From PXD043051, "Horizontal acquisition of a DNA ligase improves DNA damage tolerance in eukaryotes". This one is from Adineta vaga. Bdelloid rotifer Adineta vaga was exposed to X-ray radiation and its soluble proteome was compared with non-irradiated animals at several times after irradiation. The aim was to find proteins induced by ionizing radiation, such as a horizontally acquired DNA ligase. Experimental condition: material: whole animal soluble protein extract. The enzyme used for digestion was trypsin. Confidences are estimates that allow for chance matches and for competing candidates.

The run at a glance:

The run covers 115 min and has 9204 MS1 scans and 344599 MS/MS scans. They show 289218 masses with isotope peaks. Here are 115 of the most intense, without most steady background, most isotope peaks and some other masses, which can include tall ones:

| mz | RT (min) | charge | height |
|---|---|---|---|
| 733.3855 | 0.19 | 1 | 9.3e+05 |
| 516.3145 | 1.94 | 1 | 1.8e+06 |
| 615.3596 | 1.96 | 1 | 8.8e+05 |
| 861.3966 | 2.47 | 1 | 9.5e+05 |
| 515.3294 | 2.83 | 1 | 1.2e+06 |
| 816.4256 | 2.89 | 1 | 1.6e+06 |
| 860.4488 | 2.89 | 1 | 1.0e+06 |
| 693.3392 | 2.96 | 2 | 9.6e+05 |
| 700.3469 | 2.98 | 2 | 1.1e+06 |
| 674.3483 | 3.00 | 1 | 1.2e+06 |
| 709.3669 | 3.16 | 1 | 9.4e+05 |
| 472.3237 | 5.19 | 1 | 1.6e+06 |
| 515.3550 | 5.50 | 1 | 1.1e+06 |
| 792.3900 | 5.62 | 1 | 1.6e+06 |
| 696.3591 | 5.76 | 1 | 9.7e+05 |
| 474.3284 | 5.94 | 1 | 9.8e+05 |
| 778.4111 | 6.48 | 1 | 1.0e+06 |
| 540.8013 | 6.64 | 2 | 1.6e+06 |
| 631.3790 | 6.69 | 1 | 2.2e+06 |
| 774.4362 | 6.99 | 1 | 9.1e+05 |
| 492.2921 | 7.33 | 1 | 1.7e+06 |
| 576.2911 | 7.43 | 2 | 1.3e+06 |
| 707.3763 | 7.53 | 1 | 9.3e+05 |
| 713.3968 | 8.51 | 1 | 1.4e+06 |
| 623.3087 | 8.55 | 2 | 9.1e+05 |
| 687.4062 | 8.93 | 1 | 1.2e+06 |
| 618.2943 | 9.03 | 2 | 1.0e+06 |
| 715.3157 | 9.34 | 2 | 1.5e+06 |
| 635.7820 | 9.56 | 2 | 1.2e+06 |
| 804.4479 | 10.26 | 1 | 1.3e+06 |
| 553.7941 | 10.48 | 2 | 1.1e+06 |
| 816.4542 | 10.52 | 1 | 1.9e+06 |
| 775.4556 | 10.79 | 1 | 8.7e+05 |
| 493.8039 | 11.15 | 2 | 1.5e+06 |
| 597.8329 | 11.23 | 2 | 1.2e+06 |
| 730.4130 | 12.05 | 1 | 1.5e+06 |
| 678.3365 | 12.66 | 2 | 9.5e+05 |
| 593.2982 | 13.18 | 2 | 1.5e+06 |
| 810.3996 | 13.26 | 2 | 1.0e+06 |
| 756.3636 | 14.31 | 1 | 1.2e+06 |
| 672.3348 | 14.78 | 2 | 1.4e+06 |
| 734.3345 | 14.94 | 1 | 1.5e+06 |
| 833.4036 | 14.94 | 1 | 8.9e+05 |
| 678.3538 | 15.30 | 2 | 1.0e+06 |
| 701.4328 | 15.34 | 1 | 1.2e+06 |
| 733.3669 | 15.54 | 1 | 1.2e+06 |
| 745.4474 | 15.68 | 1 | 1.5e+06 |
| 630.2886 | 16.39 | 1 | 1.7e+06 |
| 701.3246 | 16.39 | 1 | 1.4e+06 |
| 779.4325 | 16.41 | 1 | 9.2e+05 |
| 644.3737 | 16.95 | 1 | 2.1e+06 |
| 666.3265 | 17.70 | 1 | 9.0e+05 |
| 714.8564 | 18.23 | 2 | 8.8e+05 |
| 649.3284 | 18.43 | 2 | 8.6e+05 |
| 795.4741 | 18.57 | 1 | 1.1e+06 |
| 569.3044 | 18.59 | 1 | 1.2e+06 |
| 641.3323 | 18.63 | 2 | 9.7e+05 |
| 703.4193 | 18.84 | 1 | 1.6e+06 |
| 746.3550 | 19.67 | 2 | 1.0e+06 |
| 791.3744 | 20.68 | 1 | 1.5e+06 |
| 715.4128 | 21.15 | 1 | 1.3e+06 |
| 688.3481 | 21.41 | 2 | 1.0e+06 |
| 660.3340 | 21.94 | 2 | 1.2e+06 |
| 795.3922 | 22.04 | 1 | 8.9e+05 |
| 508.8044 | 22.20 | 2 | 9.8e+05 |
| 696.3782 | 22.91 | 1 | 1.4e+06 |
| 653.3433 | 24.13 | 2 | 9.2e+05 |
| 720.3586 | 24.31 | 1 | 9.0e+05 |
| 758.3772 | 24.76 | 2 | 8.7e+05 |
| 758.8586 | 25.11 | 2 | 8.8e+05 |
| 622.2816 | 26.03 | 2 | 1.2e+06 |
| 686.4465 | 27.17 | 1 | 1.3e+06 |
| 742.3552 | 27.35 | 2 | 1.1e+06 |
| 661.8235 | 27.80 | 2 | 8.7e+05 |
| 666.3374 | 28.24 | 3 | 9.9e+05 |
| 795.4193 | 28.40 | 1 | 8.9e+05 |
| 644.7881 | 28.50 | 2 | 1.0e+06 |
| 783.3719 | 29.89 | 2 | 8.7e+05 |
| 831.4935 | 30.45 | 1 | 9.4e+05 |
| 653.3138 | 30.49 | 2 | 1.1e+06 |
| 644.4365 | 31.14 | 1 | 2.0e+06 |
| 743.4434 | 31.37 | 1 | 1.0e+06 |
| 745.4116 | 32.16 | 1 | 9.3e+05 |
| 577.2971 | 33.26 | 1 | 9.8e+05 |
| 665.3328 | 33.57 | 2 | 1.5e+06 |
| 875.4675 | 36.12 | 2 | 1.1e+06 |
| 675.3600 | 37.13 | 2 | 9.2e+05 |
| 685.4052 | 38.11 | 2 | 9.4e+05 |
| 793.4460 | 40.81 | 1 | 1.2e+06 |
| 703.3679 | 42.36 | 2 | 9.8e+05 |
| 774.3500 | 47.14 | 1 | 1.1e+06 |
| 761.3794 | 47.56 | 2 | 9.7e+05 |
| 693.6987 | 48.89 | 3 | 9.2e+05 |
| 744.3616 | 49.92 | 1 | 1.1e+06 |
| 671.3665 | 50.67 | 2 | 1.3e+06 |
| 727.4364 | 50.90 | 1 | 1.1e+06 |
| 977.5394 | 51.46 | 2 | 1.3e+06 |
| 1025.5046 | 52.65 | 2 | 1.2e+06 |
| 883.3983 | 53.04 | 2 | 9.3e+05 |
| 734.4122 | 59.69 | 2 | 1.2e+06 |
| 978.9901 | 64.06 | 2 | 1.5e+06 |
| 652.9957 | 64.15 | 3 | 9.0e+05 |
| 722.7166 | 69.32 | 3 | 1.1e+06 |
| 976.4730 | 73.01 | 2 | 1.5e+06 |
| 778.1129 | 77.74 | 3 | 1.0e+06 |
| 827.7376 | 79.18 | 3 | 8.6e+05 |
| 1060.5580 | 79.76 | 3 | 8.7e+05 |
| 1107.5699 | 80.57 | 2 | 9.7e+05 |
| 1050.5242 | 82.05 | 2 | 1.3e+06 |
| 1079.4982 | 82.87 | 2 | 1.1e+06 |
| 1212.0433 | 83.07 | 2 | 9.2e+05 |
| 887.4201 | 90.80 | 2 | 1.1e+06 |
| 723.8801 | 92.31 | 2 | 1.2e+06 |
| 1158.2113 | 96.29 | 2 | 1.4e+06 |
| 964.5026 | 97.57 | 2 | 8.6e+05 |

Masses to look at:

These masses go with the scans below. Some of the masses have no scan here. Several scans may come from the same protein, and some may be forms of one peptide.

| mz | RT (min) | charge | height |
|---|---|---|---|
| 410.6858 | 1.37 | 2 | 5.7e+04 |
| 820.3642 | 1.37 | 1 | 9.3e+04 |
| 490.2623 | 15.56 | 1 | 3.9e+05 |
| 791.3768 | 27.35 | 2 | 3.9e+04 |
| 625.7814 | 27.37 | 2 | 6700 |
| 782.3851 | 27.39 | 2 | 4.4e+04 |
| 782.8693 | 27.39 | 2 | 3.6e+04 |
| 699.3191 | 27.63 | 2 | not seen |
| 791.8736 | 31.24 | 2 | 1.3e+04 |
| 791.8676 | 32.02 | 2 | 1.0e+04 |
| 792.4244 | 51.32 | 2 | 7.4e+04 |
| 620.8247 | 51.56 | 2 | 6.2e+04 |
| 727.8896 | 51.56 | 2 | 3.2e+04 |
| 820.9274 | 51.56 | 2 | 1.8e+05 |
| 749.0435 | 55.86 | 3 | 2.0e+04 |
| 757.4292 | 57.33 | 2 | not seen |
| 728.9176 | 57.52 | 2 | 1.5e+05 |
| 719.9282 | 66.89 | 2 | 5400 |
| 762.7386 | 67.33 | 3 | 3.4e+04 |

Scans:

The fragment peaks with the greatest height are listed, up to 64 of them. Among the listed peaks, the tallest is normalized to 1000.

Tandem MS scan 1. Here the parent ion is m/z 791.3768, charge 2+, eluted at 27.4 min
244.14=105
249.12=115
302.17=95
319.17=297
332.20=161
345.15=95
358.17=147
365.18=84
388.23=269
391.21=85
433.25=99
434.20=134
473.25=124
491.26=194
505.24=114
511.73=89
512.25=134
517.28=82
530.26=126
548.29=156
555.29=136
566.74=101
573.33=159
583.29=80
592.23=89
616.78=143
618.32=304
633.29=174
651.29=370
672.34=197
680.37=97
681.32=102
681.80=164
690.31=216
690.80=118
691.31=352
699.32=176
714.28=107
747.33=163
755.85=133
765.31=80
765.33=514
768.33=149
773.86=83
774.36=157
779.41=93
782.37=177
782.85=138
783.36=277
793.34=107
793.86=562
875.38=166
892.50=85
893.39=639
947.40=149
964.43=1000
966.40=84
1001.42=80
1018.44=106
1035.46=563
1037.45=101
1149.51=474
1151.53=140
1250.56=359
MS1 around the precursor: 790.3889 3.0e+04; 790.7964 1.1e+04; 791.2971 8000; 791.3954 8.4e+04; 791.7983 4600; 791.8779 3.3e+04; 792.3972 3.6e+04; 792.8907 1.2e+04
Rank 1: AIFTNAAQNC[+57.0215]TAGSR
Reliability: very strong
From: Aldehyde dehydrogenase domain-containing protein (EDS130_LOCUS2973, A0A813QAK7, Adineta ricciae)
Fragment ions: {"244.14": "y(2)-H2O", "249.12": "internal FT", "319.17": "y(3)", "332.20": "b(3)", "358.17": "internal TNAA", "433.25": "b(4)", "434.20": "internal FTNA", "473.25": "y(5)-H2O", "491.26": "y(5)", "530.26": "b(5)-NH3", "566.74": "y(11)-NH3(2+)", "616.78": "y(12)-H2O(2+)", "618.32": "b(6)", "651.29": "y(6)", "672.34": "b(7)-NH3", "690.31": "y(13)-H2O(2+)", "690.80": "y(13)-NH3(2+)", "699.32": "y(13)(2+)", "747.33": "y(7)-H2O", "755.85": "y(14)(2+)", "765.33": "y(7)", "782.37": "precursor-H2O(2+)", "782.85": "precursor-NH3(2+)", "875.38": "y(8)-H2O", "893.39": "y(8)", "947.40": "y(9)-NH3", "964.43": "y(9)", "1018.44": "y(10)-NH3", "1035.46": "y(10)", "1149.51": "y(11)", "1250.56": "y(12)"}

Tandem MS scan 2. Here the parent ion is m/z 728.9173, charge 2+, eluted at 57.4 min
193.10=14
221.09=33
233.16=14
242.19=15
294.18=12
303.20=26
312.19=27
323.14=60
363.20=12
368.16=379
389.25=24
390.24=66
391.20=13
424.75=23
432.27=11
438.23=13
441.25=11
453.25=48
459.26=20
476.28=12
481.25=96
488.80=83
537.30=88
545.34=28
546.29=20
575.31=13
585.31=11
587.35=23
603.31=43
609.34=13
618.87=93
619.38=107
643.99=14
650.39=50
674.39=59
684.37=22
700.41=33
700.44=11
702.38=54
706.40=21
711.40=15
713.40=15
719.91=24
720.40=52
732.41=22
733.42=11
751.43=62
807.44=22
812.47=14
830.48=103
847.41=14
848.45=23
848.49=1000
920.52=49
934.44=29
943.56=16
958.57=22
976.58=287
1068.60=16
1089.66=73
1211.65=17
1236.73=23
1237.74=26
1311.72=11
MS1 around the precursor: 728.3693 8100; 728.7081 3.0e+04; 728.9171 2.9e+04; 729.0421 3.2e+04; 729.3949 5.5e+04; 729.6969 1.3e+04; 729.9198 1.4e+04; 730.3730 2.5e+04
Rank 1: GYFIKPTIFSGVK
Reliability: very strong
From: Aldehyde dehydrogenase domain-containing protein (EDS130_LOCUS2973, A0A813QAK7, Adineta ricciae)
Fragment ions: {"193.10": "a(2)", "221.09": "b(2)", "242.19": "internal IK", "303.20": "y(3)", "312.19": "internal PTI", "368.16": "b(3)", "389.25": "internal FIK", "390.24": "y(4)", "391.20": "internal FSGV", "424.75": "y(8)(2+)", "453.25": "a(4)", "459.26": "internal PTIF", "481.25": "b(4)", "488.80": "y(9)(2+)", "537.30": "y(5)", "545.34": "y(10)(2+)", "546.29": "internal PTIFS", "603.31": "internal PTIFSG", "609.34": "b(5)", "618.87": "y(11)(2+)", "619.38": "y(11)(2+) isotope", "650.39": "y(6)", "700.41": "y(12)(2+)", "706.40": "b(6)", "719.91": "precursor-H2O(2+)", "720.40": "precursor-NH3(2+)", "733.42": "y(7)-H2O", "751.43": "y(7)", "807.44": "b(7)", "830.48": "y(8)-H2O", "848.49": "y(8)", "920.52": "b(8)", "958.57": "y(9)-H2O", "976.58": "y(9)", "1089.66": "y(10)", "1211.65": "b(11)", "1236.73": "y(11)", "1237.74": "y(11) isotope"}

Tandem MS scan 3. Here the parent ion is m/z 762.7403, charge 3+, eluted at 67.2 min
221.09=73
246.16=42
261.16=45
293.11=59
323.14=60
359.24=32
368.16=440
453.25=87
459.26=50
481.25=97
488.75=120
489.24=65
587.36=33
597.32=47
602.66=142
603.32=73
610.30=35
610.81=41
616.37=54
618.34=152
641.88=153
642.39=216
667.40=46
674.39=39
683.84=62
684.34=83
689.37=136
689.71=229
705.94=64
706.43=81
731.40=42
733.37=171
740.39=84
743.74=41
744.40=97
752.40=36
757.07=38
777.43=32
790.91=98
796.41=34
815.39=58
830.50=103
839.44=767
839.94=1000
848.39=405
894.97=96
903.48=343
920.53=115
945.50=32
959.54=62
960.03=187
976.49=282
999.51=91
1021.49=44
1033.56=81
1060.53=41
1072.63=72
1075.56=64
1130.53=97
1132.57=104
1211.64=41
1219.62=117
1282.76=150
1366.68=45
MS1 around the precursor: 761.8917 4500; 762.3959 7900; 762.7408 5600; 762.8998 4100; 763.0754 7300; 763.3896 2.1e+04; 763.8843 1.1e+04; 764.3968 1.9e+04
Relative to scan 2, the neutral mass is about 829.38 Da heavier. Recurring here: scan 2's b(2), b(3), b(4), b(8) and b(11). Moved by the same mass, divided by the ion's charge: that scan's y(3) to 1132.57 (y(10) here), y(4) to 1219.62 (y(11) here), y(5) to 1366.68 (y(12) here), y(8)(2+) to 839.44 (y(15)(2+) here), y(9)(2+) to 903.48 (y(16)(2+) here).
Rank 1: GYFIKPTIFSGVKDDMQIAR
Reliability: very strong
From: Aldehyde dehydrogenase domain-containing protein (EDS130_LOCUS2973, A0A813QAK7, Adineta ricciae)
Fragment ions: {"221.09": "b(2)", "246.16": "y(2)", "359.24": "y(3)", "368.16": "b(3)", "453.25": "a(4)", "459.26": "internal PTIF", "481.25": "b(4)", "488.75": "y(8)(2+)", "597.32": "b(11)-H2O(2+)", "610.30": "y(11)(2+)", "610.81": "y(11)(2+) isotope", "618.34": "y(5)", "683.84": "y(12)(2+)", "684.34": "y(12)(2+) isotope", "689.37": "b(6)-NH3", "733.37": "y(6)", "740.39": "y(13)(2+)", "757.07": "precursor-NH3(3+)", "777.43": "b(14)(2+)", "790.91": "y(14)(2+)", "839.44": "y(15)(2+)", "839.94": "y(15)(2+) isotope", "848.39": "y(7)", "894.97": "y(16)-NH3(2+)", "903.48": "y(16)(2+)", "920.53": "b(8)", "960.03": "y(17)(2+)", "976.49": "y(8)", "1033.56": "y(18)(2+)", "1075.56": "y(9)", "1132.57": "y(10)", "1211.64": "b(11)", "1219.62": "y(11)", "1366.68": "y(12)"}

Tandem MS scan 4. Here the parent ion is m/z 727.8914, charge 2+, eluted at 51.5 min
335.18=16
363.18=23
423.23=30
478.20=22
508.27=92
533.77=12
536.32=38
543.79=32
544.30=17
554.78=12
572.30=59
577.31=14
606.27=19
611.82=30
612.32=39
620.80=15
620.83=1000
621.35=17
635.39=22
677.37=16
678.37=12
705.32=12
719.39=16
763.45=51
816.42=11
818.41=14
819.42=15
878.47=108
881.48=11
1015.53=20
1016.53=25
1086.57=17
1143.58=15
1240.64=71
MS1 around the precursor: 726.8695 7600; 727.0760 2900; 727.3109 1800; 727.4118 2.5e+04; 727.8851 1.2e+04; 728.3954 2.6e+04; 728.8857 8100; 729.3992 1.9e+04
Rank 1: TIPGAHDQVIFTR
Reliability: very strong
From: Aldehyde dehydrogenase domain-containing protein (EDS130_LOCUS2973, A0A813QAK7, Adineta ricciae)
Fragment ions: {"363.18": "internal PGAH", "423.23": "y(3)", "478.20": "internal PGAHD", "508.27": "y(8)(2+)", "536.32": "y(4)", "543.79": "y(9)(2+)", "572.30": "y(10)(2+)", "577.31": "b(6)", "606.27": "internal PGAHDQ", "611.82": "y(11)-H2O(2+)", "612.32": "y(11)-NH3(2+)", "620.83": "y(11)(2+)", "635.39": "y(5)", "677.37": "y(12)(2+)", "719.39": "precursor-NH3(2+)", "763.45": "y(6)", "878.47": "y(7)", "1015.53": "y(8)", "1086.57": "y(9)", "1143.58": "y(10)", "1240.64": "y(11)"}

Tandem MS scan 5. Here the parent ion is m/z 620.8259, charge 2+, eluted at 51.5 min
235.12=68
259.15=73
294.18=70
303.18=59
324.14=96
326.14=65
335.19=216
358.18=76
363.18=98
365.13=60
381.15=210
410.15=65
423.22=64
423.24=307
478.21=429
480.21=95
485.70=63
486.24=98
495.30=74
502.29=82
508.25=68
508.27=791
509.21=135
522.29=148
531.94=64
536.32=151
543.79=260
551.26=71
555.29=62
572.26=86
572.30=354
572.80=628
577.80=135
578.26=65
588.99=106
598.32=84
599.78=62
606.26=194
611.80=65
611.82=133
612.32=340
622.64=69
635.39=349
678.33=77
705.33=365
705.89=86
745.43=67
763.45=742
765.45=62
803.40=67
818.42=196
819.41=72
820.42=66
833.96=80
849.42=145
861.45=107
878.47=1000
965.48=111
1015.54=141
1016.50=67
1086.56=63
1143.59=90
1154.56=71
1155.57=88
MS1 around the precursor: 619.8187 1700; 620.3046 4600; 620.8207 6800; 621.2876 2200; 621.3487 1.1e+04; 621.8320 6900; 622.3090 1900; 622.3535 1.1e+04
Relative to scan 4, the neutral mass is about 214.13 Da lighter. The two peak together, so the shorter may have broken off the longer in the ion source. Shared peaks include scan 4's y(6), y(7), y(8), y(8)(2+), y(9), y(9)(2+), y(10) and y(10)(2+). Shifted by that mass: that scan's b(6) to 363.18 (b(4) here).
Rank 1: PGAHDQVIFTR
Reliability: very strong
From: Aldehyde dehydrogenase domain-containing protein (EDS130_LOCUS2973, A0A813QAK7, Adineta ricciae)
Fragment ions: {"363.18": "b(4)", "381.15": "internal HDQ", "423.24": "y(3)", "478.21": "b(5)", "508.27": "y(8)(2+)", "536.32": "y(4)", "543.79": "y(9)(2+)", "572.30": "y(10)(2+)", "578.26": "a(6)", "606.26": "b(6)", "611.82": "precursor-H2O(2+)", "612.32": "precursor-NH3(2+)", "635.39": "y(5)", "705.33": "b(7)", "745.43": "y(6)-H2O", "763.45": "y(6)", "818.42": "b(8)", "861.45": "y(7)-NH3", "878.47": "y(7)", "965.48": "b(9)", "1015.54": "y(8)", "1086.56": "y(9)", "1143.59": "y(10)"}

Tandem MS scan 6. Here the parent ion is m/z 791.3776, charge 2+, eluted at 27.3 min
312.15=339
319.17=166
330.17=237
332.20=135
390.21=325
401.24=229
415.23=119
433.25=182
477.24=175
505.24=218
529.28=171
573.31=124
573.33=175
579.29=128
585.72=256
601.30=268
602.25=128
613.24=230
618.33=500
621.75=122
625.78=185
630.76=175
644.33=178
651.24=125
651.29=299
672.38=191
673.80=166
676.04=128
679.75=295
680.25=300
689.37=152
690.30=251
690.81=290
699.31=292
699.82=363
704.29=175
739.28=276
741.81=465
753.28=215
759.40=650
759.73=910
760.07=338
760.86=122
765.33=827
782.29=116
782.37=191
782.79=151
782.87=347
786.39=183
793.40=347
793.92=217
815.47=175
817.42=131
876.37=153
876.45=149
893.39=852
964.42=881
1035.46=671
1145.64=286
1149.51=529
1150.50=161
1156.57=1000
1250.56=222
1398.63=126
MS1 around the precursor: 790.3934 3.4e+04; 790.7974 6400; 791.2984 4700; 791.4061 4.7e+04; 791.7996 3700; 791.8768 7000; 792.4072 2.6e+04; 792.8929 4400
Same precursor as scan 1 and at about the same time. Recurring here: that scan's y(6), y(7), y(8), y(9), y(10), y(11), y(12) and y(13)(2+).
Rank 1: AIFTNAAQNC[+57.0215]TAGSR
Reliability: very strong
From: Aldehyde dehydrogenase domain-containing protein (EDS130_LOCUS2973, A0A813QAK7, Adineta ricciae)
Fragment ions: {"319.17": "y(3)", "332.20": "b(3)", "390.21": "y(4)", "415.23": "b(4)-H2O", "433.25": "b(4)", "529.28": "b(5)-H2O", "601.30": "b(6)-NH3", "618.33": "b(6)", "625.78": "y(12)(2+)", "651.29": "y(6)", "689.37": "b(7)", "690.81": "y(13)-NH3(2+)", "699.31": "y(13)(2+)", "699.82": "y(13)(2+) isotope", "765.33": "y(7)", "782.37": "precursor-H2O(2+)", "782.87": "precursor-NH3(2+)", "817.42": "b(8)", "876.37": "y(8)-NH3", "893.39": "y(8)", "964.42": "y(9)", "1035.46": "y(10)", "1149.51": "y(11)", "1250.56": "y(12)"}

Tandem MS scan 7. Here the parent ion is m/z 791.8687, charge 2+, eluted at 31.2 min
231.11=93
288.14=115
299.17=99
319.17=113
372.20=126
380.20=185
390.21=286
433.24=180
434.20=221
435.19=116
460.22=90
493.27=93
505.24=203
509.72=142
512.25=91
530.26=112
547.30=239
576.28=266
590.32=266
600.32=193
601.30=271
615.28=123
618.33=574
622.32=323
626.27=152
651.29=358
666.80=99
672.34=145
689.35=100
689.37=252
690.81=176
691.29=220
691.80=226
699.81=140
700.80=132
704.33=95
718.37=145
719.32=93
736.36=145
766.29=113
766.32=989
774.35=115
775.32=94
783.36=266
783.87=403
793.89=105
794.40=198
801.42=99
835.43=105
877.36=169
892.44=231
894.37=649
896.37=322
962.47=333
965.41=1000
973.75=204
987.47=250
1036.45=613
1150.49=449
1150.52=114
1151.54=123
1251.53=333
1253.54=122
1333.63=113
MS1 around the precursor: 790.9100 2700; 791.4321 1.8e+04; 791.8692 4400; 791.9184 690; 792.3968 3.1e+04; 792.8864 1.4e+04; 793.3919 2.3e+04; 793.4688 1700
Relative to scan 6, the neutral mass is about 0.98 Da heavier. Recurring here: that scan's b(4), b(6), b(7), y(3), y(4) and y(6). Moved by the same mass: that scan's y(7) to 766.32, y(8) to 894.37, y(9) to 965.41, y(10) to 1036.45, y(11) to 1150.49.
Rank 1: AIFTNAAQN[+0.9840]C[+57.0215]TAGSR
Reliability: very strong
From: Aldehyde dehydrogenase domain-containing protein (EDS130_LOCUS2973, A0A813QAK7, Adineta ricciae)
Fragment ions: {"319.17": "y(3)", "372.20": "y(4)-H2O", "390.21": "y(4)", "433.24": "b(4)", "434.20": "internal FTNA", "509.72": "y(10)-H2O(2+)", "530.26": "b(5)-NH3", "600.32": "b(6)-H2O", "601.30": "b(6)-NH3", "618.33": "b(6)", "626.27": "y(12)(2+)", "651.29": "y(6)", "672.34": "b(7)-NH3", "689.37": "b(7)", "690.81": "y(13)-H2O(2+)", "691.29": "y(13)-NH3(2+)", "699.81": "y(13)(2+)", "766.32": "y(7)", "783.36": "precursor-NH3(2+)", "894.37": "y(8)", "965.41": "y(9)", "1036.45": "y(10)", "1150.49": "y(11)", "1251.53": "y(12)"}

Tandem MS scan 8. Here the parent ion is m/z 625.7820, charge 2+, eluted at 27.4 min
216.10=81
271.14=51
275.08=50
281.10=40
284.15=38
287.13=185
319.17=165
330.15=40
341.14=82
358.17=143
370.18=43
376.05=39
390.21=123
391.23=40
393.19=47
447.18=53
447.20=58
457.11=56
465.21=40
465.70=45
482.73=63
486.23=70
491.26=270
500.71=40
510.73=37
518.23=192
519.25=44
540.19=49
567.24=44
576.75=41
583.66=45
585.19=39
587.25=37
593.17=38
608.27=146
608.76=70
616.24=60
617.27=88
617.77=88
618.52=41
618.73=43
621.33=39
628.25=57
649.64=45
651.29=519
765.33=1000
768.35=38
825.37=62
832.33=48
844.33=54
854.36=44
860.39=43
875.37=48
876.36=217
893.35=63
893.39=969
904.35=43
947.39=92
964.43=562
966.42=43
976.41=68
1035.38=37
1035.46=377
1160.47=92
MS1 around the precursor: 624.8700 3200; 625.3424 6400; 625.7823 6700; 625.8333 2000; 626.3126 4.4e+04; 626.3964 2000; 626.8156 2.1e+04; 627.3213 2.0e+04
Relative to scan 1, the neutral mass is about 331.19 Da lighter. Shared peaks include that scan's y(3), y(5), y(6), y(7), y(8), y(9) and y(10). Shifted by that mass: scan 1's b(6) to 287.13 (b(3) here).
Rank 1: TNAAQNC[+57.0215]TAGSR
Reliability: very strong
From: Aldehyde dehydrogenase domain-containing protein (EDS130_LOCUS2973, A0A813QAK7, Adineta ricciae)
Fragment ions: {"216.10": "b(2)", "271.14": "internal AAQ", "275.08": "internal NC[+57.0215]", "287.13": "b(3)", "319.17": "y(3)", "341.14": "b(4)-NH3", "358.17": "b(4)", "390.21": "y(4)", "447.20": "y(8)(2+)", "486.23": "b(5)", "491.26": "y(5)", "518.23": "y(10)(2+)", "617.27": "precursor-NH3(2+)", "617.77": "precursor-NH3(2+) isotope", "651.29": "y(6)", "765.33": "y(7)", "844.33": "b(8)-NH3", "875.37": "y(8)-H2O", "876.36": "y(8)-NH3", "893.39": "y(8)", "947.39": "y(9)-NH3", "964.43": "y(9)", "1035.46": "y(10)"}

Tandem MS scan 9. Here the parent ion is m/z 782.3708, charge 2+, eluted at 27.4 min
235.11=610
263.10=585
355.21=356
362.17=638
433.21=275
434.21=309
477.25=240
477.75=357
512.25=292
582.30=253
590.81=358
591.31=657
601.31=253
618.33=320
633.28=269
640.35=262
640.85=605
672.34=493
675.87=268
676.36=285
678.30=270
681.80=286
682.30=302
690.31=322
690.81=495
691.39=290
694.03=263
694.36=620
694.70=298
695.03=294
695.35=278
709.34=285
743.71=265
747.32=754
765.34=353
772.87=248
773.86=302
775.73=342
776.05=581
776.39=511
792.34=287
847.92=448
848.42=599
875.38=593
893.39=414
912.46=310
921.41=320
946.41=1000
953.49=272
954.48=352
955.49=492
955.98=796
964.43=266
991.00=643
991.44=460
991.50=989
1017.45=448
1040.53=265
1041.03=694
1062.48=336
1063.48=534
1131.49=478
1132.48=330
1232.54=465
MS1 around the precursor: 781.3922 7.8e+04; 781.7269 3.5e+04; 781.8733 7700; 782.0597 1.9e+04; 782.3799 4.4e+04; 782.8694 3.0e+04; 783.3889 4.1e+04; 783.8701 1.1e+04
Rank 1: unknown

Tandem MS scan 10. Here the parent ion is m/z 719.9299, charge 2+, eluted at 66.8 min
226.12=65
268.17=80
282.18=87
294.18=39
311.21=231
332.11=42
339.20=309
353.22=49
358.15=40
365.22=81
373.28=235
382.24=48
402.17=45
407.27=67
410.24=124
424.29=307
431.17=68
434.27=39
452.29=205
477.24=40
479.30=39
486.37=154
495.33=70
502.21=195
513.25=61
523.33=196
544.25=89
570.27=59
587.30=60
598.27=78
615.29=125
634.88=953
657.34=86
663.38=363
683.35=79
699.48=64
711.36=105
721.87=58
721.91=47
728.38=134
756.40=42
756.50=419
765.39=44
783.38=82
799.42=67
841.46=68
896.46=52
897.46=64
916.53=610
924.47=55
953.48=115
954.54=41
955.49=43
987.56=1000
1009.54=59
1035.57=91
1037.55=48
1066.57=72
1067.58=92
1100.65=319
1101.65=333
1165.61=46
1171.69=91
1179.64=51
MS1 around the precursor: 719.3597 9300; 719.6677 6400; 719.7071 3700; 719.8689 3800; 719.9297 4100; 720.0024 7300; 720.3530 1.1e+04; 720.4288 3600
Rank 1: LGPALAC[+57.0215]GNVIILK
Reliability: very strong
From: Aldehyde dehydrogenase domain-containing protein (EDS130_LOCUS2973, A0A813QAK7, Adineta ricciae)
Fragment ions: {"226.12": "internal GPA", "268.17": "b(3)", "282.18": "internal PAL", "311.21": "a(4)", "339.20": "b(4)", "353.22": "internal PALA", "373.28": "y(3)", "424.29": "a(5)", "431.17": "internal C[+57.0215]GNV", "434.27": "b(5)-H2O", "452.29": "b(5)", "486.37": "y(4)", "495.33": "a(6)", "513.25": "internal PALAC[+57.0215]", "523.33": "b(6)", "570.27": "internal PALAC[+57.0215]G", "634.88": "y(12)(2+)", "663.38": "y(13)(2+)", "683.35": "b(7)", "699.48": "y(6)", "756.50": "y(7)", "916.53": "y(8)", "953.48": "b(10)", "987.56": "y(9)", "1066.57": "b(11)", "1100.65": "y(10)", "1101.65": "y(10) isotope", "1171.69": "y(11)", "1179.64": "b(12)"}

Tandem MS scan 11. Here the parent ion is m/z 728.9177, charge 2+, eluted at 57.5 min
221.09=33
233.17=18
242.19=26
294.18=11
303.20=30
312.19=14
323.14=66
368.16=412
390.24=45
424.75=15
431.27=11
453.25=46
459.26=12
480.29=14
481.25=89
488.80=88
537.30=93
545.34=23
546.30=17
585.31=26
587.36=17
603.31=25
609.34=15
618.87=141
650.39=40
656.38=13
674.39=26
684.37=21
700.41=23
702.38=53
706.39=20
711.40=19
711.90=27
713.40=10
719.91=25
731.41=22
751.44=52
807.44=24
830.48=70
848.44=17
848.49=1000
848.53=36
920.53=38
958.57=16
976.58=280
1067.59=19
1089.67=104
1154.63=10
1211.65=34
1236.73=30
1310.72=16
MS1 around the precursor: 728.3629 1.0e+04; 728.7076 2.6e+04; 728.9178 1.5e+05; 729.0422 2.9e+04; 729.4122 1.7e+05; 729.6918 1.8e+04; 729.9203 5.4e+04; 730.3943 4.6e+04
The same precursor as scan 2 and at about the same time. Shared peaks include that scan's y(8)(2+), y(9), y(9)(2+), y(10), y(10)(2+), y(11), y(11)(2+) and y(12)(2+).
Rank 1: GYFIKPTIFSGVK
Reliability: very strong
From: Aldehyde dehydrogenase domain-containing protein (EDS130_LOCUS2973, A0A813QAK7, Adineta ricciae)
Fragment ions: {"221.09": "b(2)", "242.19": "internal IK", "294.18": "internal PTI-H2O", "303.20": "y(3)", "312.19": "internal PTI", "368.16": "b(3)", "390.24": "y(4)", "424.75": "y(8)(2+)", "453.25": "a(4)", "459.26": "internal PTIF", "480.29": "y(9)-NH3(2+)", "481.25": "b(4)", "488.80": "y(9)(2+)", "537.30": "y(5)", "545.34": "y(10)(2+)", "546.30": "internal PTIFS", "603.31": "internal PTIFSG", "609.34": "b(5)", "618.87": "y(11)(2+)", "650.39": "y(6)", "700.41": "y(12)(2+)", "706.39": "b(6)", "719.91": "precursor-H2O(2+)", "751.44": "y(7)", "807.44": "b(7)", "830.48": "y(8)-H2O", "848.49": "y(8)", "920.53": "b(8)", "958.57": "y(9)-H2O", "976.58": "y(9)", "1067.59": "b(9)", "1089.67": "y(10)", "1154.63": "b(10)", "1211.65": "b(11)", "1236.73": "y(11)", "1310.72": "b(12)"}

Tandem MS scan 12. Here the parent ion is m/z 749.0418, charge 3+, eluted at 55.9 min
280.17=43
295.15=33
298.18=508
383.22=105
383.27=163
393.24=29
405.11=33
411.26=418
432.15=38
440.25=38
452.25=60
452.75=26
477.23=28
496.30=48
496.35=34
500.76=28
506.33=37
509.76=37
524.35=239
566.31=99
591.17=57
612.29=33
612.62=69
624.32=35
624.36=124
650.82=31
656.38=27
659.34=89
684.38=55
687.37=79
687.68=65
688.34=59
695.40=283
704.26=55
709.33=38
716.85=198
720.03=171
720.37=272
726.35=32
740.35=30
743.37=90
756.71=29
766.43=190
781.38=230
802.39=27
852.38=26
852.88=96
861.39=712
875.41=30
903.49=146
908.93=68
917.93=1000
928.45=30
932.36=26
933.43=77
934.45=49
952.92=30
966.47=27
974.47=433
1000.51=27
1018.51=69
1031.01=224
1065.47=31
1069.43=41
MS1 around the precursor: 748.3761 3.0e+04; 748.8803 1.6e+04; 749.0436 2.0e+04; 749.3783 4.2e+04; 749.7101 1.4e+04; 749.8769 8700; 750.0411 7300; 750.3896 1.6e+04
Rank 1: unknown

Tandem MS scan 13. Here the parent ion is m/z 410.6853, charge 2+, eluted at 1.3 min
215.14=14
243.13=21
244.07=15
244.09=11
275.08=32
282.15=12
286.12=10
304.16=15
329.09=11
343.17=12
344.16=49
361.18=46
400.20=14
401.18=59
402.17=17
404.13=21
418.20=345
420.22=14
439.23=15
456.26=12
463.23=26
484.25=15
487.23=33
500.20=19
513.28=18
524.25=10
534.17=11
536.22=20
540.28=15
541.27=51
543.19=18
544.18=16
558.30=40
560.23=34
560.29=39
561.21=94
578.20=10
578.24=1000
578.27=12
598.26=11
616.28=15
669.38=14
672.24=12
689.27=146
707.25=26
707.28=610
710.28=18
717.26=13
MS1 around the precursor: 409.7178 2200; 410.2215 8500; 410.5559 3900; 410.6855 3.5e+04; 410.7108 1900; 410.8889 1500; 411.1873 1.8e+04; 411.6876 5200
Rank 1: LEC[+57.0215]GGER
Reliability: strong
From: Aldehyde dehydrogenase domain-containing protein (EDS130_LOCUS2973, A0A813QAK7, Adineta ricciae)
Fragment ions: {"215.14": "a(2)", "243.13": "b(2)", "244.09": "internal GGE", "275.08": "internal C[+57.0215]GG", "343.17": "y(3)-H2O", "344.16": "y(3)-NH3", "361.18": "y(3)", "400.20": "y(4)-H2O", "401.18": "y(4)-NH3", "402.17": "precursor-NH3(2+)", "418.20": "y(4)", "561.21": "y(5)-NH3", "578.24": "y(5)", "689.27": "y(6)-H2O", "707.28": "y(6)"}

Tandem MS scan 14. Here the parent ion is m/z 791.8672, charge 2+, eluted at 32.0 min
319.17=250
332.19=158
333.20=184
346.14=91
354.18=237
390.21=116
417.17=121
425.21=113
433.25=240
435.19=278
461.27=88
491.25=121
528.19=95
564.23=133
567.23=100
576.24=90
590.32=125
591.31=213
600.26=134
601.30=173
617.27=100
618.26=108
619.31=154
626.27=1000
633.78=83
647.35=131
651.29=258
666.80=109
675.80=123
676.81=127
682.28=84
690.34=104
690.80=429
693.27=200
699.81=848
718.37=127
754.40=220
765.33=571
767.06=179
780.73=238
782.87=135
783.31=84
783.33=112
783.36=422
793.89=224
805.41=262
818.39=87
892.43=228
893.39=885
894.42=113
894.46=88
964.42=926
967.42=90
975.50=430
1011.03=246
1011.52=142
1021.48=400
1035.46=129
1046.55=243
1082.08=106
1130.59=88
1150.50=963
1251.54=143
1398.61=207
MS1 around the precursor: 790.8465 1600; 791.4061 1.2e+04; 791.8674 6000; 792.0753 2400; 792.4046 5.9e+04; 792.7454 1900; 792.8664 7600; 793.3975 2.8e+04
Same precursor as scan 7. A modification may sit on another residue here, which would move the fragments between the two sites. Recurring here: scan 7's b(4), y(3), y(4), y(6), y(11), y(12), y(12)(2+) and y(13)(2+).
Rank 1: AIFTN[+0.9840]AAQNC[+57.0215]TAGSR
Reliability: very strong
From: Aldehyde dehydrogenase domain-containing protein (EDS130_LOCUS2973, A0A813QAK7, Adineta ricciae)
Fragment ions: {"319.17": "y(3)", "332.19": "b(3)", "390.21": "y(4)", "433.25": "b(4)", "435.19": "internal FTN[+0.9840]A", "491.25": "y(5)", "567.23": "y(11)-NH3(2+)", "591.31": "a(6)", "601.30": "b(6)-H2O", "617.27": "y(12)-H2O(2+)", "619.31": "b(6)", "626.27": "y(12)(2+)", "651.29": "y(6)", "690.34": "b(7)", "690.80": "y(13)-H2O(2+)", "699.81": "y(13)(2+)", "765.33": "y(7)", "782.87": "precursor-H2O(2+)", "783.36": "precursor-NH3(2+)", "818.39": "b(8)", "893.39": "y(8)", "964.42": "y(9)", "1035.46": "y(10)", "1150.50": "y(11)", "1251.54": "y(12)", "1398.61": "y(13)"}

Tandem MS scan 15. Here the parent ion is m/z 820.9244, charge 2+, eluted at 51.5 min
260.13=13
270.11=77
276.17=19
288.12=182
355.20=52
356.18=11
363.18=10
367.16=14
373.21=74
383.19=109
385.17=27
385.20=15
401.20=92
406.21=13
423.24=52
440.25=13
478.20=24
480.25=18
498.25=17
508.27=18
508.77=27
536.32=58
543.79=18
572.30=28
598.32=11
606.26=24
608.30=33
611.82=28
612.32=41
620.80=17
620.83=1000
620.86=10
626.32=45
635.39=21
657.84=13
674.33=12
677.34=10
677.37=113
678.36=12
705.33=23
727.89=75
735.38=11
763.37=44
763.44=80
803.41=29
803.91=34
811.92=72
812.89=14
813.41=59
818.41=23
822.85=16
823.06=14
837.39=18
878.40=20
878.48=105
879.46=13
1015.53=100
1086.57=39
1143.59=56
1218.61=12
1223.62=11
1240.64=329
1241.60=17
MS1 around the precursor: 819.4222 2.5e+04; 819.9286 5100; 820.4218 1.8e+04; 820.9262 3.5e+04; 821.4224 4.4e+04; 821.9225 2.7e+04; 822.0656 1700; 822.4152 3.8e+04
Relative to scan 4, this peptide measures about 186.07 Da heavier. The two peak together, so the shorter may have broken off the longer in the ion source. Recurring here: that scan's y(8)(2+), y(9), y(9)(2+), y(10), y(10)(2+), y(11), y(11)(2+) and y(12)(2+). Moved by the same mass: scan 4's b(6) to 763.37 (b(8) here).
Rank 1: GETIPGAHDQVIFTR
Reliability: very strong
From: Aldehyde dehydrogenase domain-containing protein (EDS130_LOCUS2973, A0A813QAK7, Adineta ricciae)
Fragment ions: {"260.13": "a(3)", "270.11": "b(3)-H2O", "276.17": "y(2)", "288.12": "b(3)", "363.18": "internal PGAH", "373.21": "a(4)", "383.19": "b(4)-H2O", "401.20": "b(4)", "406.21": "y(3)-NH3", "423.24": "y(3)", "478.20": "internal PGAHD", "480.25": "b(5)-H2O", "498.25": "b(5)", "508.27": "y(8)(2+)", "536.32": "y(4)", "543.79": "y(9)(2+)", "572.30": "y(10)(2+)", "598.32": "a(7)", "606.26": "internal PGAHDQ", "608.30": "b(7)-H2O", "611.82": "y(11)-H2O(2+)", "612.32": "y(11)-NH3(2+)", "620.83": "y(11)(2+)", "626.32": "b(7)", "635.39": "y(5)", "674.33": "b(13)-H2O(2+)", "677.37": "y(12)(2+)", "727.89": "y(13)(2+)", "735.38": "a(8)", "763.37": "b(8)", "763.44": "y(6)", "811.92": "precursor-H2O(2+)", "878.40": "b(9)", "878.48": "y(7)", "1015.53": "y(8)", "1086.57": "y(9)", "1143.59": "y(10)", "1218.61": "b(12)", "1223.62": "y(11)-NH3", "1240.64": "y(11)"}

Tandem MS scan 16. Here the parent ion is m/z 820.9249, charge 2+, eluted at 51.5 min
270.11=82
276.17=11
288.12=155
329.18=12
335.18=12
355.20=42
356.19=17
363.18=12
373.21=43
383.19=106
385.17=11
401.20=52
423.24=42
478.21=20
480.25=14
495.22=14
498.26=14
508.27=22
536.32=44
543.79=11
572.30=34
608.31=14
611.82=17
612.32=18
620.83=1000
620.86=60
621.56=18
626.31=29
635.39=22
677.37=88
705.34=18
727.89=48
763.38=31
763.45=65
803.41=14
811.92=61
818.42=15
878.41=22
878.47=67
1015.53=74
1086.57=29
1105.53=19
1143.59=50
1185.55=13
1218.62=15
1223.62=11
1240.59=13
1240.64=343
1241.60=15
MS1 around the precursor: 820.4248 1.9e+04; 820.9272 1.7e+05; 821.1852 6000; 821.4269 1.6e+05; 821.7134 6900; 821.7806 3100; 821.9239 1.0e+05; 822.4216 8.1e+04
The same precursor as scan 15 and at about the same time. Recurring here: that scan's y(9), y(9)(2+), y(10), y(10)(2+), y(11), y(11)(2+), y(12)(2+) and y(13)(2+).
Rank 1: GETIPGAHDQVIFTR
Reliability: very strong
From: Aldehyde dehydrogenase domain-containing protein (EDS130_LOCUS2973, A0A813QAK7, Adineta ricciae)
Fragment ions: {"270.11": "b(3)-H2O", "276.17": "y(2)", "288.12": "b(3)", "363.18": "internal PGAH", "373.21": "a(4)", "383.19": "b(4)-H2O", "401.20": "b(4)", "423.24": "y(3)", "478.21": "internal PGAHD", "480.25": "b(5)-H2O", "495.22": "b(10)-NH3(2+)", "498.26": "b(5)", "508.27": "y(8)(2+)", "536.32": "y(4)", "543.79": "y(9)(2+)", "572.30": "y(10)(2+)", "608.31": "b(7)-H2O", "611.82": "y(11)-H2O(2+)", "612.32": "y(11)-H2O(2+) isotope", "620.83": "y(11)(2+)", "626.31": "b(7)", "635.39": "y(5)", "677.37": "y(12)(2+)", "727.89": "y(13)(2+)", "763.38": "b(8)", "763.45": "y(6)", "811.92": "precursor-H2O(2+)", "878.41": "b(9)", "878.47": "y(7)", "1015.53": "y(8)", "1086.57": "y(9)", "1105.53": "b(11)", "1143.59": "y(10)", "1218.62": "b(12)", "1223.62": "y(11)-NH3", "1240.64": "y(11)"}

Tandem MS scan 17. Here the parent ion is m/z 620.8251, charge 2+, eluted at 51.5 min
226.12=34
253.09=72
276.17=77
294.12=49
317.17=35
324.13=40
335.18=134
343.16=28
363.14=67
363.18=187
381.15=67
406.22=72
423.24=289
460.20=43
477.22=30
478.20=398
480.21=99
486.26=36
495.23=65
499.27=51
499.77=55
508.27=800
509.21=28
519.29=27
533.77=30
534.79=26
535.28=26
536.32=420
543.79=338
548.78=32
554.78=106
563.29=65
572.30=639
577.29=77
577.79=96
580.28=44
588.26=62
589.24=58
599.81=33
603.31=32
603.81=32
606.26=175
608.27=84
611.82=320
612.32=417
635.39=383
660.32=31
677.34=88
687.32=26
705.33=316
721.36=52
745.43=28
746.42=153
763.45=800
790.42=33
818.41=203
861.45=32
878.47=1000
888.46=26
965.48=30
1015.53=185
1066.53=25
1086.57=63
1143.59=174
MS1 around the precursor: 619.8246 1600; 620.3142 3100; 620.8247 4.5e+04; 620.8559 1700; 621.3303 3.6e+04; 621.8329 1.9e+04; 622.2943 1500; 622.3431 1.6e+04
The same precursor as scan 5 and at about the same time. The peaks in common include scan 5's y(6), y(7), y(8), y(8)(2+), y(9), y(9)(2+), y(10) and y(10)(2+).
Rank 1: PGAHDQVIFTR
Reliability: very strong
From: Aldehyde dehydrogenase domain-containing protein (EDS130_LOCUS2973, A0A813QAK7, Adineta ricciae)
Fragment ions: {"226.12": "b(3)", "253.09": "internal HD", "276.17": "y(2)", "324.13": "internal AHD", "335.18": "a(4)", "343.16": "internal DQV", "363.18": "b(4)", "381.15": "internal HDQ", "406.22": "y(3)-NH3", "423.24": "y(3)", "460.20": "b(5)-H2O", "478.20": "b(5)", "499.27": "y(8)-H2O(2+)", "499.77": "y(8)-H2O(2+) isotope", "508.27": "y(8)(2+)", "519.29": "y(4)-NH3", "533.77": "b(10)(2+)", "534.79": "y(9)-H2O(2+)", "535.28": "y(9)-NH3(2+)", "536.32": "y(4)", "543.79": "y(9)(2+)", "563.29": "y(10)-H2O(2+)", "572.30": "y(10)(2+)", "588.26": "b(6)-H2O", "589.24": "b(6)-NH3", "606.26": "b(6)", "611.82": "precursor-H2O(2+)", "612.32": "precursor-NH3(2+)", "635.39": "y(5)", "677.34": "a(7)", "687.32": "b(7)-H2O", "705.33": "b(7)", "745.43": "y(6)-H2O", "746.42": "y(6)-NH3", "763.45": "y(6)", "790.42": "a(8)", "818.41": "b(8)", "861.45": "y(7)-NH3", "878.47": "y(7)", "965.48": "b(9)", "1015.53": "y(8)", "1066.53": "b(10)", "1086.57": "y(9)", "1143.59": "y(10)"}

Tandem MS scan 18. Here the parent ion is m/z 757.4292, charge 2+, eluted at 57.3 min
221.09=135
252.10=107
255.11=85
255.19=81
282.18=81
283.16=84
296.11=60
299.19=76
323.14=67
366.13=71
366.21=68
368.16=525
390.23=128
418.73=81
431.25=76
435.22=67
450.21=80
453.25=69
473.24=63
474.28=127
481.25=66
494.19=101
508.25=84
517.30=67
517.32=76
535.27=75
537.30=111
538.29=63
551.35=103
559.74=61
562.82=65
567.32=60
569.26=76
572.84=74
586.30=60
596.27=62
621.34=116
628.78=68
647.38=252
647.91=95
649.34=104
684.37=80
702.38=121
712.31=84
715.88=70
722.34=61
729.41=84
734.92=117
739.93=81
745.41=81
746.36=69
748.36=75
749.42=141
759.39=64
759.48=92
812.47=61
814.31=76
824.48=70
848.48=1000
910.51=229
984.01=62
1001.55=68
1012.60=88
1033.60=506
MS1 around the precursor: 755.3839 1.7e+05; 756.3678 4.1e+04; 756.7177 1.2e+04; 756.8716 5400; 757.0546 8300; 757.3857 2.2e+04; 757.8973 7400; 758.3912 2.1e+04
Compared with scan 11, this peptide measures about 57.02 Da heavier. Recurring here: scan 11's b(2), b(3), b(4), y(4), y(5) and y(8). Moved by the same mass, divided by the ion's charge: that scan's y(9) to 1033.60, y(9)(2+) to 517.30, y(11)(2+) to 647.38.
Rank 1: GYFIK[+57.0215]PTIFSGVK
Reliability: strong
From: Aldehyde dehydrogenase domain-containing protein (EDS130_LOCUS2973, A0A813QAK7, Adineta ricciae)
Fragment ions: {"221.09": "b(2)", "368.16": "b(3)", "390.23": "y(4)", "453.25": "a(4)", "481.25": "b(4)", "517.30": "y(9)(2+)", "537.30": "y(5)", "562.82": "b(9)(2+)", "647.38": "y(11)(2+)", "649.34": "b(5)-NH3", "684.37": "b(12)(2+)", "745.41": "b(6)-H2O", "848.48": "y(8)", "1033.60": "y(9)"}

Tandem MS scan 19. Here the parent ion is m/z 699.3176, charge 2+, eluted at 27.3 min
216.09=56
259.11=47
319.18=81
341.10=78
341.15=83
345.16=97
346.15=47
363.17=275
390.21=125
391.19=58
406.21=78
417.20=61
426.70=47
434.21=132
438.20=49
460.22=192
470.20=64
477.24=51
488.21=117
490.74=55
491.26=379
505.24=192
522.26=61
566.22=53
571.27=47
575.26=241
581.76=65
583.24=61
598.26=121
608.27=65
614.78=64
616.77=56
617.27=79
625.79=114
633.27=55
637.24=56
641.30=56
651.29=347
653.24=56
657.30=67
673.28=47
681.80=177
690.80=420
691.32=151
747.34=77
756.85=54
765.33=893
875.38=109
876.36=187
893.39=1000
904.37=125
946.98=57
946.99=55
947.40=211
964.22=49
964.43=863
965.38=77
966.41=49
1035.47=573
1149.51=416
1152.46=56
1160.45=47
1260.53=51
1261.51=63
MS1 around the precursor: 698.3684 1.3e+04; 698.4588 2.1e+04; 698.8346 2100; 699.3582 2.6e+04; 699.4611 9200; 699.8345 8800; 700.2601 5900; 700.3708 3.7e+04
Relative to scan 8, this peptide measures about 147.07 Da heavier. Shared peaks include that scan's y(3), y(4), y(5), y(6), y(7), y(8), y(9) and y(10). Moved by the same mass: that scan's b(2) to 363.17 (b(3) here), b(3) to 434.21 (b(4) here), b(4) to 505.24 (b(5) here).
Rank 1: FTNAAQNC[+57.0215]TAGSR
Reliability: very strong
From: Aldehyde dehydrogenase domain-containing protein (EDS130_LOCUS2973, A0A813QAK7, Adineta ricciae)
Fragment ions: {"319.18": "y(3)", "345.16": "b(3)-H2O", "363.17": "b(3)", "390.21": "y(4)", "406.21": "a(4)", "434.21": "b(4)", "438.20": "y(8)-H2O(2+)", "488.21": "b(5)-NH3", "491.26": "y(5)", "505.24": "b(5)", "575.26": "y(11)(2+)", "616.77": "y(12)-H2O(2+)", "617.27": "y(12)-NH3(2+)", "625.79": "y(12)(2+)", "651.29": "y(6)", "690.80": "precursor-NH3(2+)", "747.34": "b(7)", "765.33": "y(7)", "875.38": "y(8)-H2O", "876.36": "y(8)-NH3", "893.39": "y(8)", "947.40": "y(9)-NH3", "964.43": "y(9)", "1035.47": "y(10)", "1149.51": "y(11)"}

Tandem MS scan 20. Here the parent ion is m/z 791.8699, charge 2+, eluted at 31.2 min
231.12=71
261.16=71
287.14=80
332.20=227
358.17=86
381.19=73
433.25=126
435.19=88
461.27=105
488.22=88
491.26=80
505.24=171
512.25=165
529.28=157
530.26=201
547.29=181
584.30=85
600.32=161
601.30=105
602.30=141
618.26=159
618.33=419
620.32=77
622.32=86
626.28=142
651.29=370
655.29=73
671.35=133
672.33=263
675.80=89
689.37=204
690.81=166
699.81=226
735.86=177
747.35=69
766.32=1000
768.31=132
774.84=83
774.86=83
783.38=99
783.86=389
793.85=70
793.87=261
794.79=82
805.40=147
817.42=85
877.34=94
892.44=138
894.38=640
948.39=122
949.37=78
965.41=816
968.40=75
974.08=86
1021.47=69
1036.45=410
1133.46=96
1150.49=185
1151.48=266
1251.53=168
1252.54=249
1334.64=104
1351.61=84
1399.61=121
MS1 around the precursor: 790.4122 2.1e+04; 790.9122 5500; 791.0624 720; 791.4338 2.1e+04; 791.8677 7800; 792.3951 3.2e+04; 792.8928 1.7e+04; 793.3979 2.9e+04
Same precursor as scan 7 and at about the same time. Shared peaks include that scan's y(6), y(7), y(8), y(9), y(10), y(11), y(12)(2+) and y(13)(2+).
Rank 1: AIFTNAAQN[+0.9840]C[+57.0215]TAGSR
Reliability: very strong
From: Aldehyde dehydrogenase domain-containing protein (EDS130_LOCUS2973, A0A813QAK7, Adineta ricciae)
Fragment ions: {"261.16": "internal IF", "287.14": "internal TNA", "332.20": "b(3)", "358.17": "internal TNAA", "433.25": "b(4)", "491.26": "y(5)", "529.28": "b(5)-H2O", "530.26": "b(5)-NH3", "547.29": "b(5)", "600.32": "b(6)-H2O", "601.30": "b(6)-NH3", "618.33": "b(6)", "626.28": "y(12)(2+)", "651.29": "y(6)", "671.35": "b(7)-H2O", "672.33": "b(7)-NH3", "689.37": "b(7)", "690.81": "y(13)-H2O(2+)", "699.81": "y(13)(2+)", "747.35": "y(14)-H2O(2+)", "766.32": "y(7)", "817.42": "b(8)", "877.34": "y(8)-NH3", "894.38": "y(8)", "948.39": "y(9)-NH3", "965.41": "y(9)", "1036.45": "y(10)", "1133.46": "y(11)-NH3", "1150.49": "y(11)"}

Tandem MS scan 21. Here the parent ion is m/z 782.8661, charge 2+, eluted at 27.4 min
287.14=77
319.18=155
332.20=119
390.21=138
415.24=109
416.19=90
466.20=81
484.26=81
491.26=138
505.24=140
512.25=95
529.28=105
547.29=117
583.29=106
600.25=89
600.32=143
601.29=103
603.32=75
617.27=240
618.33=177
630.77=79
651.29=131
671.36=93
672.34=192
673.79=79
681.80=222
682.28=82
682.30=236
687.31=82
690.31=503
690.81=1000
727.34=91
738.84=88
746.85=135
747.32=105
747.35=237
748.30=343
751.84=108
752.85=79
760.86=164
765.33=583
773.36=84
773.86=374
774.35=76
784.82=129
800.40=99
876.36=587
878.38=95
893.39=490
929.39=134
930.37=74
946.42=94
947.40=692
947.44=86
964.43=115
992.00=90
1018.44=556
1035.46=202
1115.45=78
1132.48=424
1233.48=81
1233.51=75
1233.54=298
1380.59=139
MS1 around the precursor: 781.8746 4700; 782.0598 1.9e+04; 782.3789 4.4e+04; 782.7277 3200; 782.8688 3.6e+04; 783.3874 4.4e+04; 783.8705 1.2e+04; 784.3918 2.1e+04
Against scan 1, the neutral mass is about 17.02 Da lighter. Recurring here: scan 1's b(3), b(6), y(3), y(5), y(6) and y(7). Moved by the same mass: that scan's y(8) to 876.36, y(9) to 947.40, y(10) to 1018.44, y(11) to 1132.48, y(12) to 1233.54.
Rank 1: AIFTNAAQ[-17.0265]NC[+57.0215]TAGSR
Reliability: weak
From: Aldehyde dehydrogenase domain-containing protein (EDS130_LOCUS2973, A0A813QAK7, Adineta ricciae), if the peptide is right
Fragment ions: {"287.14": "internal TNA", "319.18": "y(3)", "332.20": "b(3)", "390.21": "y(4)", "415.24": "b(4)-H2O", "491.26": "y(5)", "529.28": "b(5)-H2O", "547.29": "b(5)", "600.32": "b(6)-H2O", "601.29": "b(6)-NH3", "617.27": "y(12)(2+)", "618.33": "b(6)", "651.29": "y(6)", "671.36": "b(7)-H2O", "672.34": "b(7)-NH3", "681.80": "y(13)-H2O(2+)", "682.28": "y(13)-NH3(2+)", "682.30": "y(13)-H2O(2+) isotope", "690.81": "y(13)(2+)", "738.84": "y(14)-NH3(2+)", "747.32": "y(7)-H2O", "747.35": "y(14)(2+)", "748.30": "y(7)-NH3", "765.33": "y(7)", "773.86": "precursor-H2O(2+)", "774.35": "precursor-NH3(2+)", "800.40": "b(8)", "876.36": "y(8)", "929.39": "y(9)-H2O", "930.37": "y(9)-NH3", "947.40": "y(9)", "1018.44": "y(10)", "1115.45": "y(11)-NH3", "1132.48": "y(11)", "1233.54": "y(12)", "1380.59": "y(13)"}

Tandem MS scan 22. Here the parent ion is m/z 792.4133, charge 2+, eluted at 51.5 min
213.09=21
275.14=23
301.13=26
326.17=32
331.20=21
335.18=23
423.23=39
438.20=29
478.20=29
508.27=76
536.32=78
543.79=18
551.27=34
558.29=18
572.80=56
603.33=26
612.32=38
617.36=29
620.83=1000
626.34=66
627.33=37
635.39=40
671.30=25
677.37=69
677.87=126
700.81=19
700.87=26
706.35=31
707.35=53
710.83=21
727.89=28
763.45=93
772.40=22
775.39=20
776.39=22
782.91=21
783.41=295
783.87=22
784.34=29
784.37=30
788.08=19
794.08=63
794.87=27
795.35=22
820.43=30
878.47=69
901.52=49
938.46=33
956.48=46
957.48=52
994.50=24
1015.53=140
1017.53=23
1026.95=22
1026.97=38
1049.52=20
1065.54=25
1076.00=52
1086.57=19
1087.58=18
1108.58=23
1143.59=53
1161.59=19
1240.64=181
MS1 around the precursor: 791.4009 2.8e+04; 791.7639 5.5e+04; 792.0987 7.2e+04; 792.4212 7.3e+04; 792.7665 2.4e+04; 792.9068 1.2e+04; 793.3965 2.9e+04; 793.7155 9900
Relative to scan 15, the neutral mass is about 57.02 Da lighter. Shared peaks include that scan's y(8)(2+), y(9), y(9)(2+), y(10), y(11), y(11)(2+), y(12)(2+) and y(13)(2+). Shifted by that mass: that scan's b(8) to 706.35 (b(7) here), b(12) to 1161.59 (b(11) here).
Rank 1: ETIPGAHDQVIFTR
Reliability: very strong
From: Aldehyde dehydrogenase domain-containing protein (EDS130_LOCUS2973, A0A813QAK7, Adineta ricciae)
Fragment ions: {"326.17": "b(3)-H2O", "423.23": "y(3)", "478.20": "internal PGAHD", "508.27": "y(8)(2+)", "536.32": "y(4)", "543.79": "y(9)(2+)", "551.27": "b(6)-H2O", "612.32": "y(11)-NH3(2+)", "620.83": "y(11)(2+)", "635.39": "y(5)", "677.37": "y(12)(2+)", "706.35": "b(7)", "727.89": "y(13)(2+)", "763.45": "y(6)", "783.41": "precursor-H2O(2+)", "878.47": "y(7)", "1015.53": "y(8)", "1086.57": "y(9)", "1143.59": "y(10)", "1161.59": "b(11)", "1240.64": "y(11)"}

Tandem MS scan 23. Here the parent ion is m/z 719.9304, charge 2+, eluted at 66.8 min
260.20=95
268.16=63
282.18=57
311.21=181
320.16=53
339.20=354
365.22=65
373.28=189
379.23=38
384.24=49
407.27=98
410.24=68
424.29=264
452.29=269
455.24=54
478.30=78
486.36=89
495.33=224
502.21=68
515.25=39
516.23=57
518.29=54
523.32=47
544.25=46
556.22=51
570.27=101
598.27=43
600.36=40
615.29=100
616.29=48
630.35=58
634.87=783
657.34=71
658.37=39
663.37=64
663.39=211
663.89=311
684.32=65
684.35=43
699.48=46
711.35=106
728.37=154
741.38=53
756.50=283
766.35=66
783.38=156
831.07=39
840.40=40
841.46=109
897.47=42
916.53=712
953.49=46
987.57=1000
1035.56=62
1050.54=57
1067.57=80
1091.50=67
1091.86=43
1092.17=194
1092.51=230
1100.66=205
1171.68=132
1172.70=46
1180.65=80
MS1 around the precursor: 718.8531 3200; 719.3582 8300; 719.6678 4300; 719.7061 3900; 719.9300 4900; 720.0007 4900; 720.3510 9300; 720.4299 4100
Same precursor as scan 10 and at about the same time. The peaks in common include that scan's y(6), y(7), y(8), y(9), y(10), y(11), y(12)(2+) and y(13)(2+).
Rank 1: LGPALAC[+57.0215]GNVIILK
Reliability: very strong
From: Aldehyde dehydrogenase domain-containing protein (EDS130_LOCUS2973, A0A813QAK7, Adineta ricciae)
Fragment ions: {"260.20": "y(2)", "268.16": "b(3)", "282.18": "internal PAL", "311.21": "a(4)", "339.20": "b(4)", "373.28": "y(3)", "424.29": "a(5)", "452.29": "b(5)", "486.36": "y(4)", "495.33": "a(6)", "523.32": "b(6)", "570.27": "internal PALAC[+57.0215]G", "634.87": "y(12)(2+)", "663.39": "y(13)(2+)", "663.89": "y(13)(2+) isotope", "699.48": "y(6)", "756.50": "y(7)", "916.53": "y(8)", "953.49": "b(10)", "987.57": "y(9)", "1100.66": "y(10)", "1171.68": "y(11)"}

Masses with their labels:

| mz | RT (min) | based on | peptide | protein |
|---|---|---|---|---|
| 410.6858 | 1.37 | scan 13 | LEC[+57.0215]GGER | Aldehyde dehydrogenase domain-containing protein (A0A813QAK7) |
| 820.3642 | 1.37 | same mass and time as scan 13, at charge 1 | LEC[+57.0215]GGER | Aldehyde dehydrogenase domain-containing protein (A0A813QAK7) |
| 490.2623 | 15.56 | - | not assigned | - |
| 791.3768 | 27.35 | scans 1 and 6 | AIFTNAAQNC[+57.0215]TAGSR | Aldehyde dehydrogenase domain-containing protein (A0A813QAK7) |
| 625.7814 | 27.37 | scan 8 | TNAAQNC[+57.0215]TAGSR | Aldehyde dehydrogenase domain-containing protein (A0A813QAK7) |
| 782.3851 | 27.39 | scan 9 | not assigned | - |
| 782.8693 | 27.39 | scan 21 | AIFTNAAQ[-17.0265]NC[+57.0215]TAGSR (uncertain) | Aldehyde dehydrogenase domain-containing protein (A0A813QAK7), if the peptide is right |
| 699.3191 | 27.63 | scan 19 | FTNAAQNC[+57.0215]TAGSR | Aldehyde dehydrogenase domain-containing protein (A0A813QAK7) |
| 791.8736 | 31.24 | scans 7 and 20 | AIFTNAAQN[+0.9840]C[+57.0215]TAGSR | Aldehyde dehydrogenase domain-containing protein (A0A813QAK7) |
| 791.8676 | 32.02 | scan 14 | AIFTN[+0.9840]AAQNC[+57.0215]TAGSR | Aldehyde dehydrogenase domain-containing protein (A0A813QAK7) |
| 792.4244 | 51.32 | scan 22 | ETIPGAHDQVIFTR | Aldehyde dehydrogenase domain-containing protein (A0A813QAK7) |
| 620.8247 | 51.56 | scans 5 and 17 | PGAHDQVIFTR | Aldehyde dehydrogenase domain-containing protein (A0A813QAK7) |
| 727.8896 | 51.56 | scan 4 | TIPGAHDQVIFTR | Aldehyde dehydrogenase domain-containing protein (A0A813QAK7) |
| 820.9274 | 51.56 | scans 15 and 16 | GETIPGAHDQVIFTR | Aldehyde dehydrogenase domain-containing protein (A0A813QAK7) |
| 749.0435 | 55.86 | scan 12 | not assigned | - |
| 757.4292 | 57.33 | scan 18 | GYFIK[+57.0215]PTIFSGVK | Aldehyde dehydrogenase domain-containing protein (A0A813QAK7) |
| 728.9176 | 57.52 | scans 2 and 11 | GYFIKPTIFSGVK | Aldehyde dehydrogenase domain-containing protein (A0A813QAK7) |
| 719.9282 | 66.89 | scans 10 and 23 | LGPALAC[+57.0215]GNVIILK | Aldehyde dehydrogenase domain-containing protein (A0A813QAK7) |
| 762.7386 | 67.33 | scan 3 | GYFIKPTIFSGVKDDMQIAR | Aldehyde dehydrogenase domain-containing protein (A0A813QAK7) |

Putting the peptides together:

- Scans 1, 2, 3, 4, 5, 6, 7, 8, 10, 11, 13, 14, 15, 16, 17, 18, 19, 20, 22 and 23: 11 peptides of Aldehyde dehydrogenase domain-containing protein (EDS130_LOCUS2973, A0A813QAK7, Adineta ricciae). These scans cover residues 153-167, 191-204, 305-319, 379-385 and 390-409 of its 508 residues. Scan 21 may belong here too.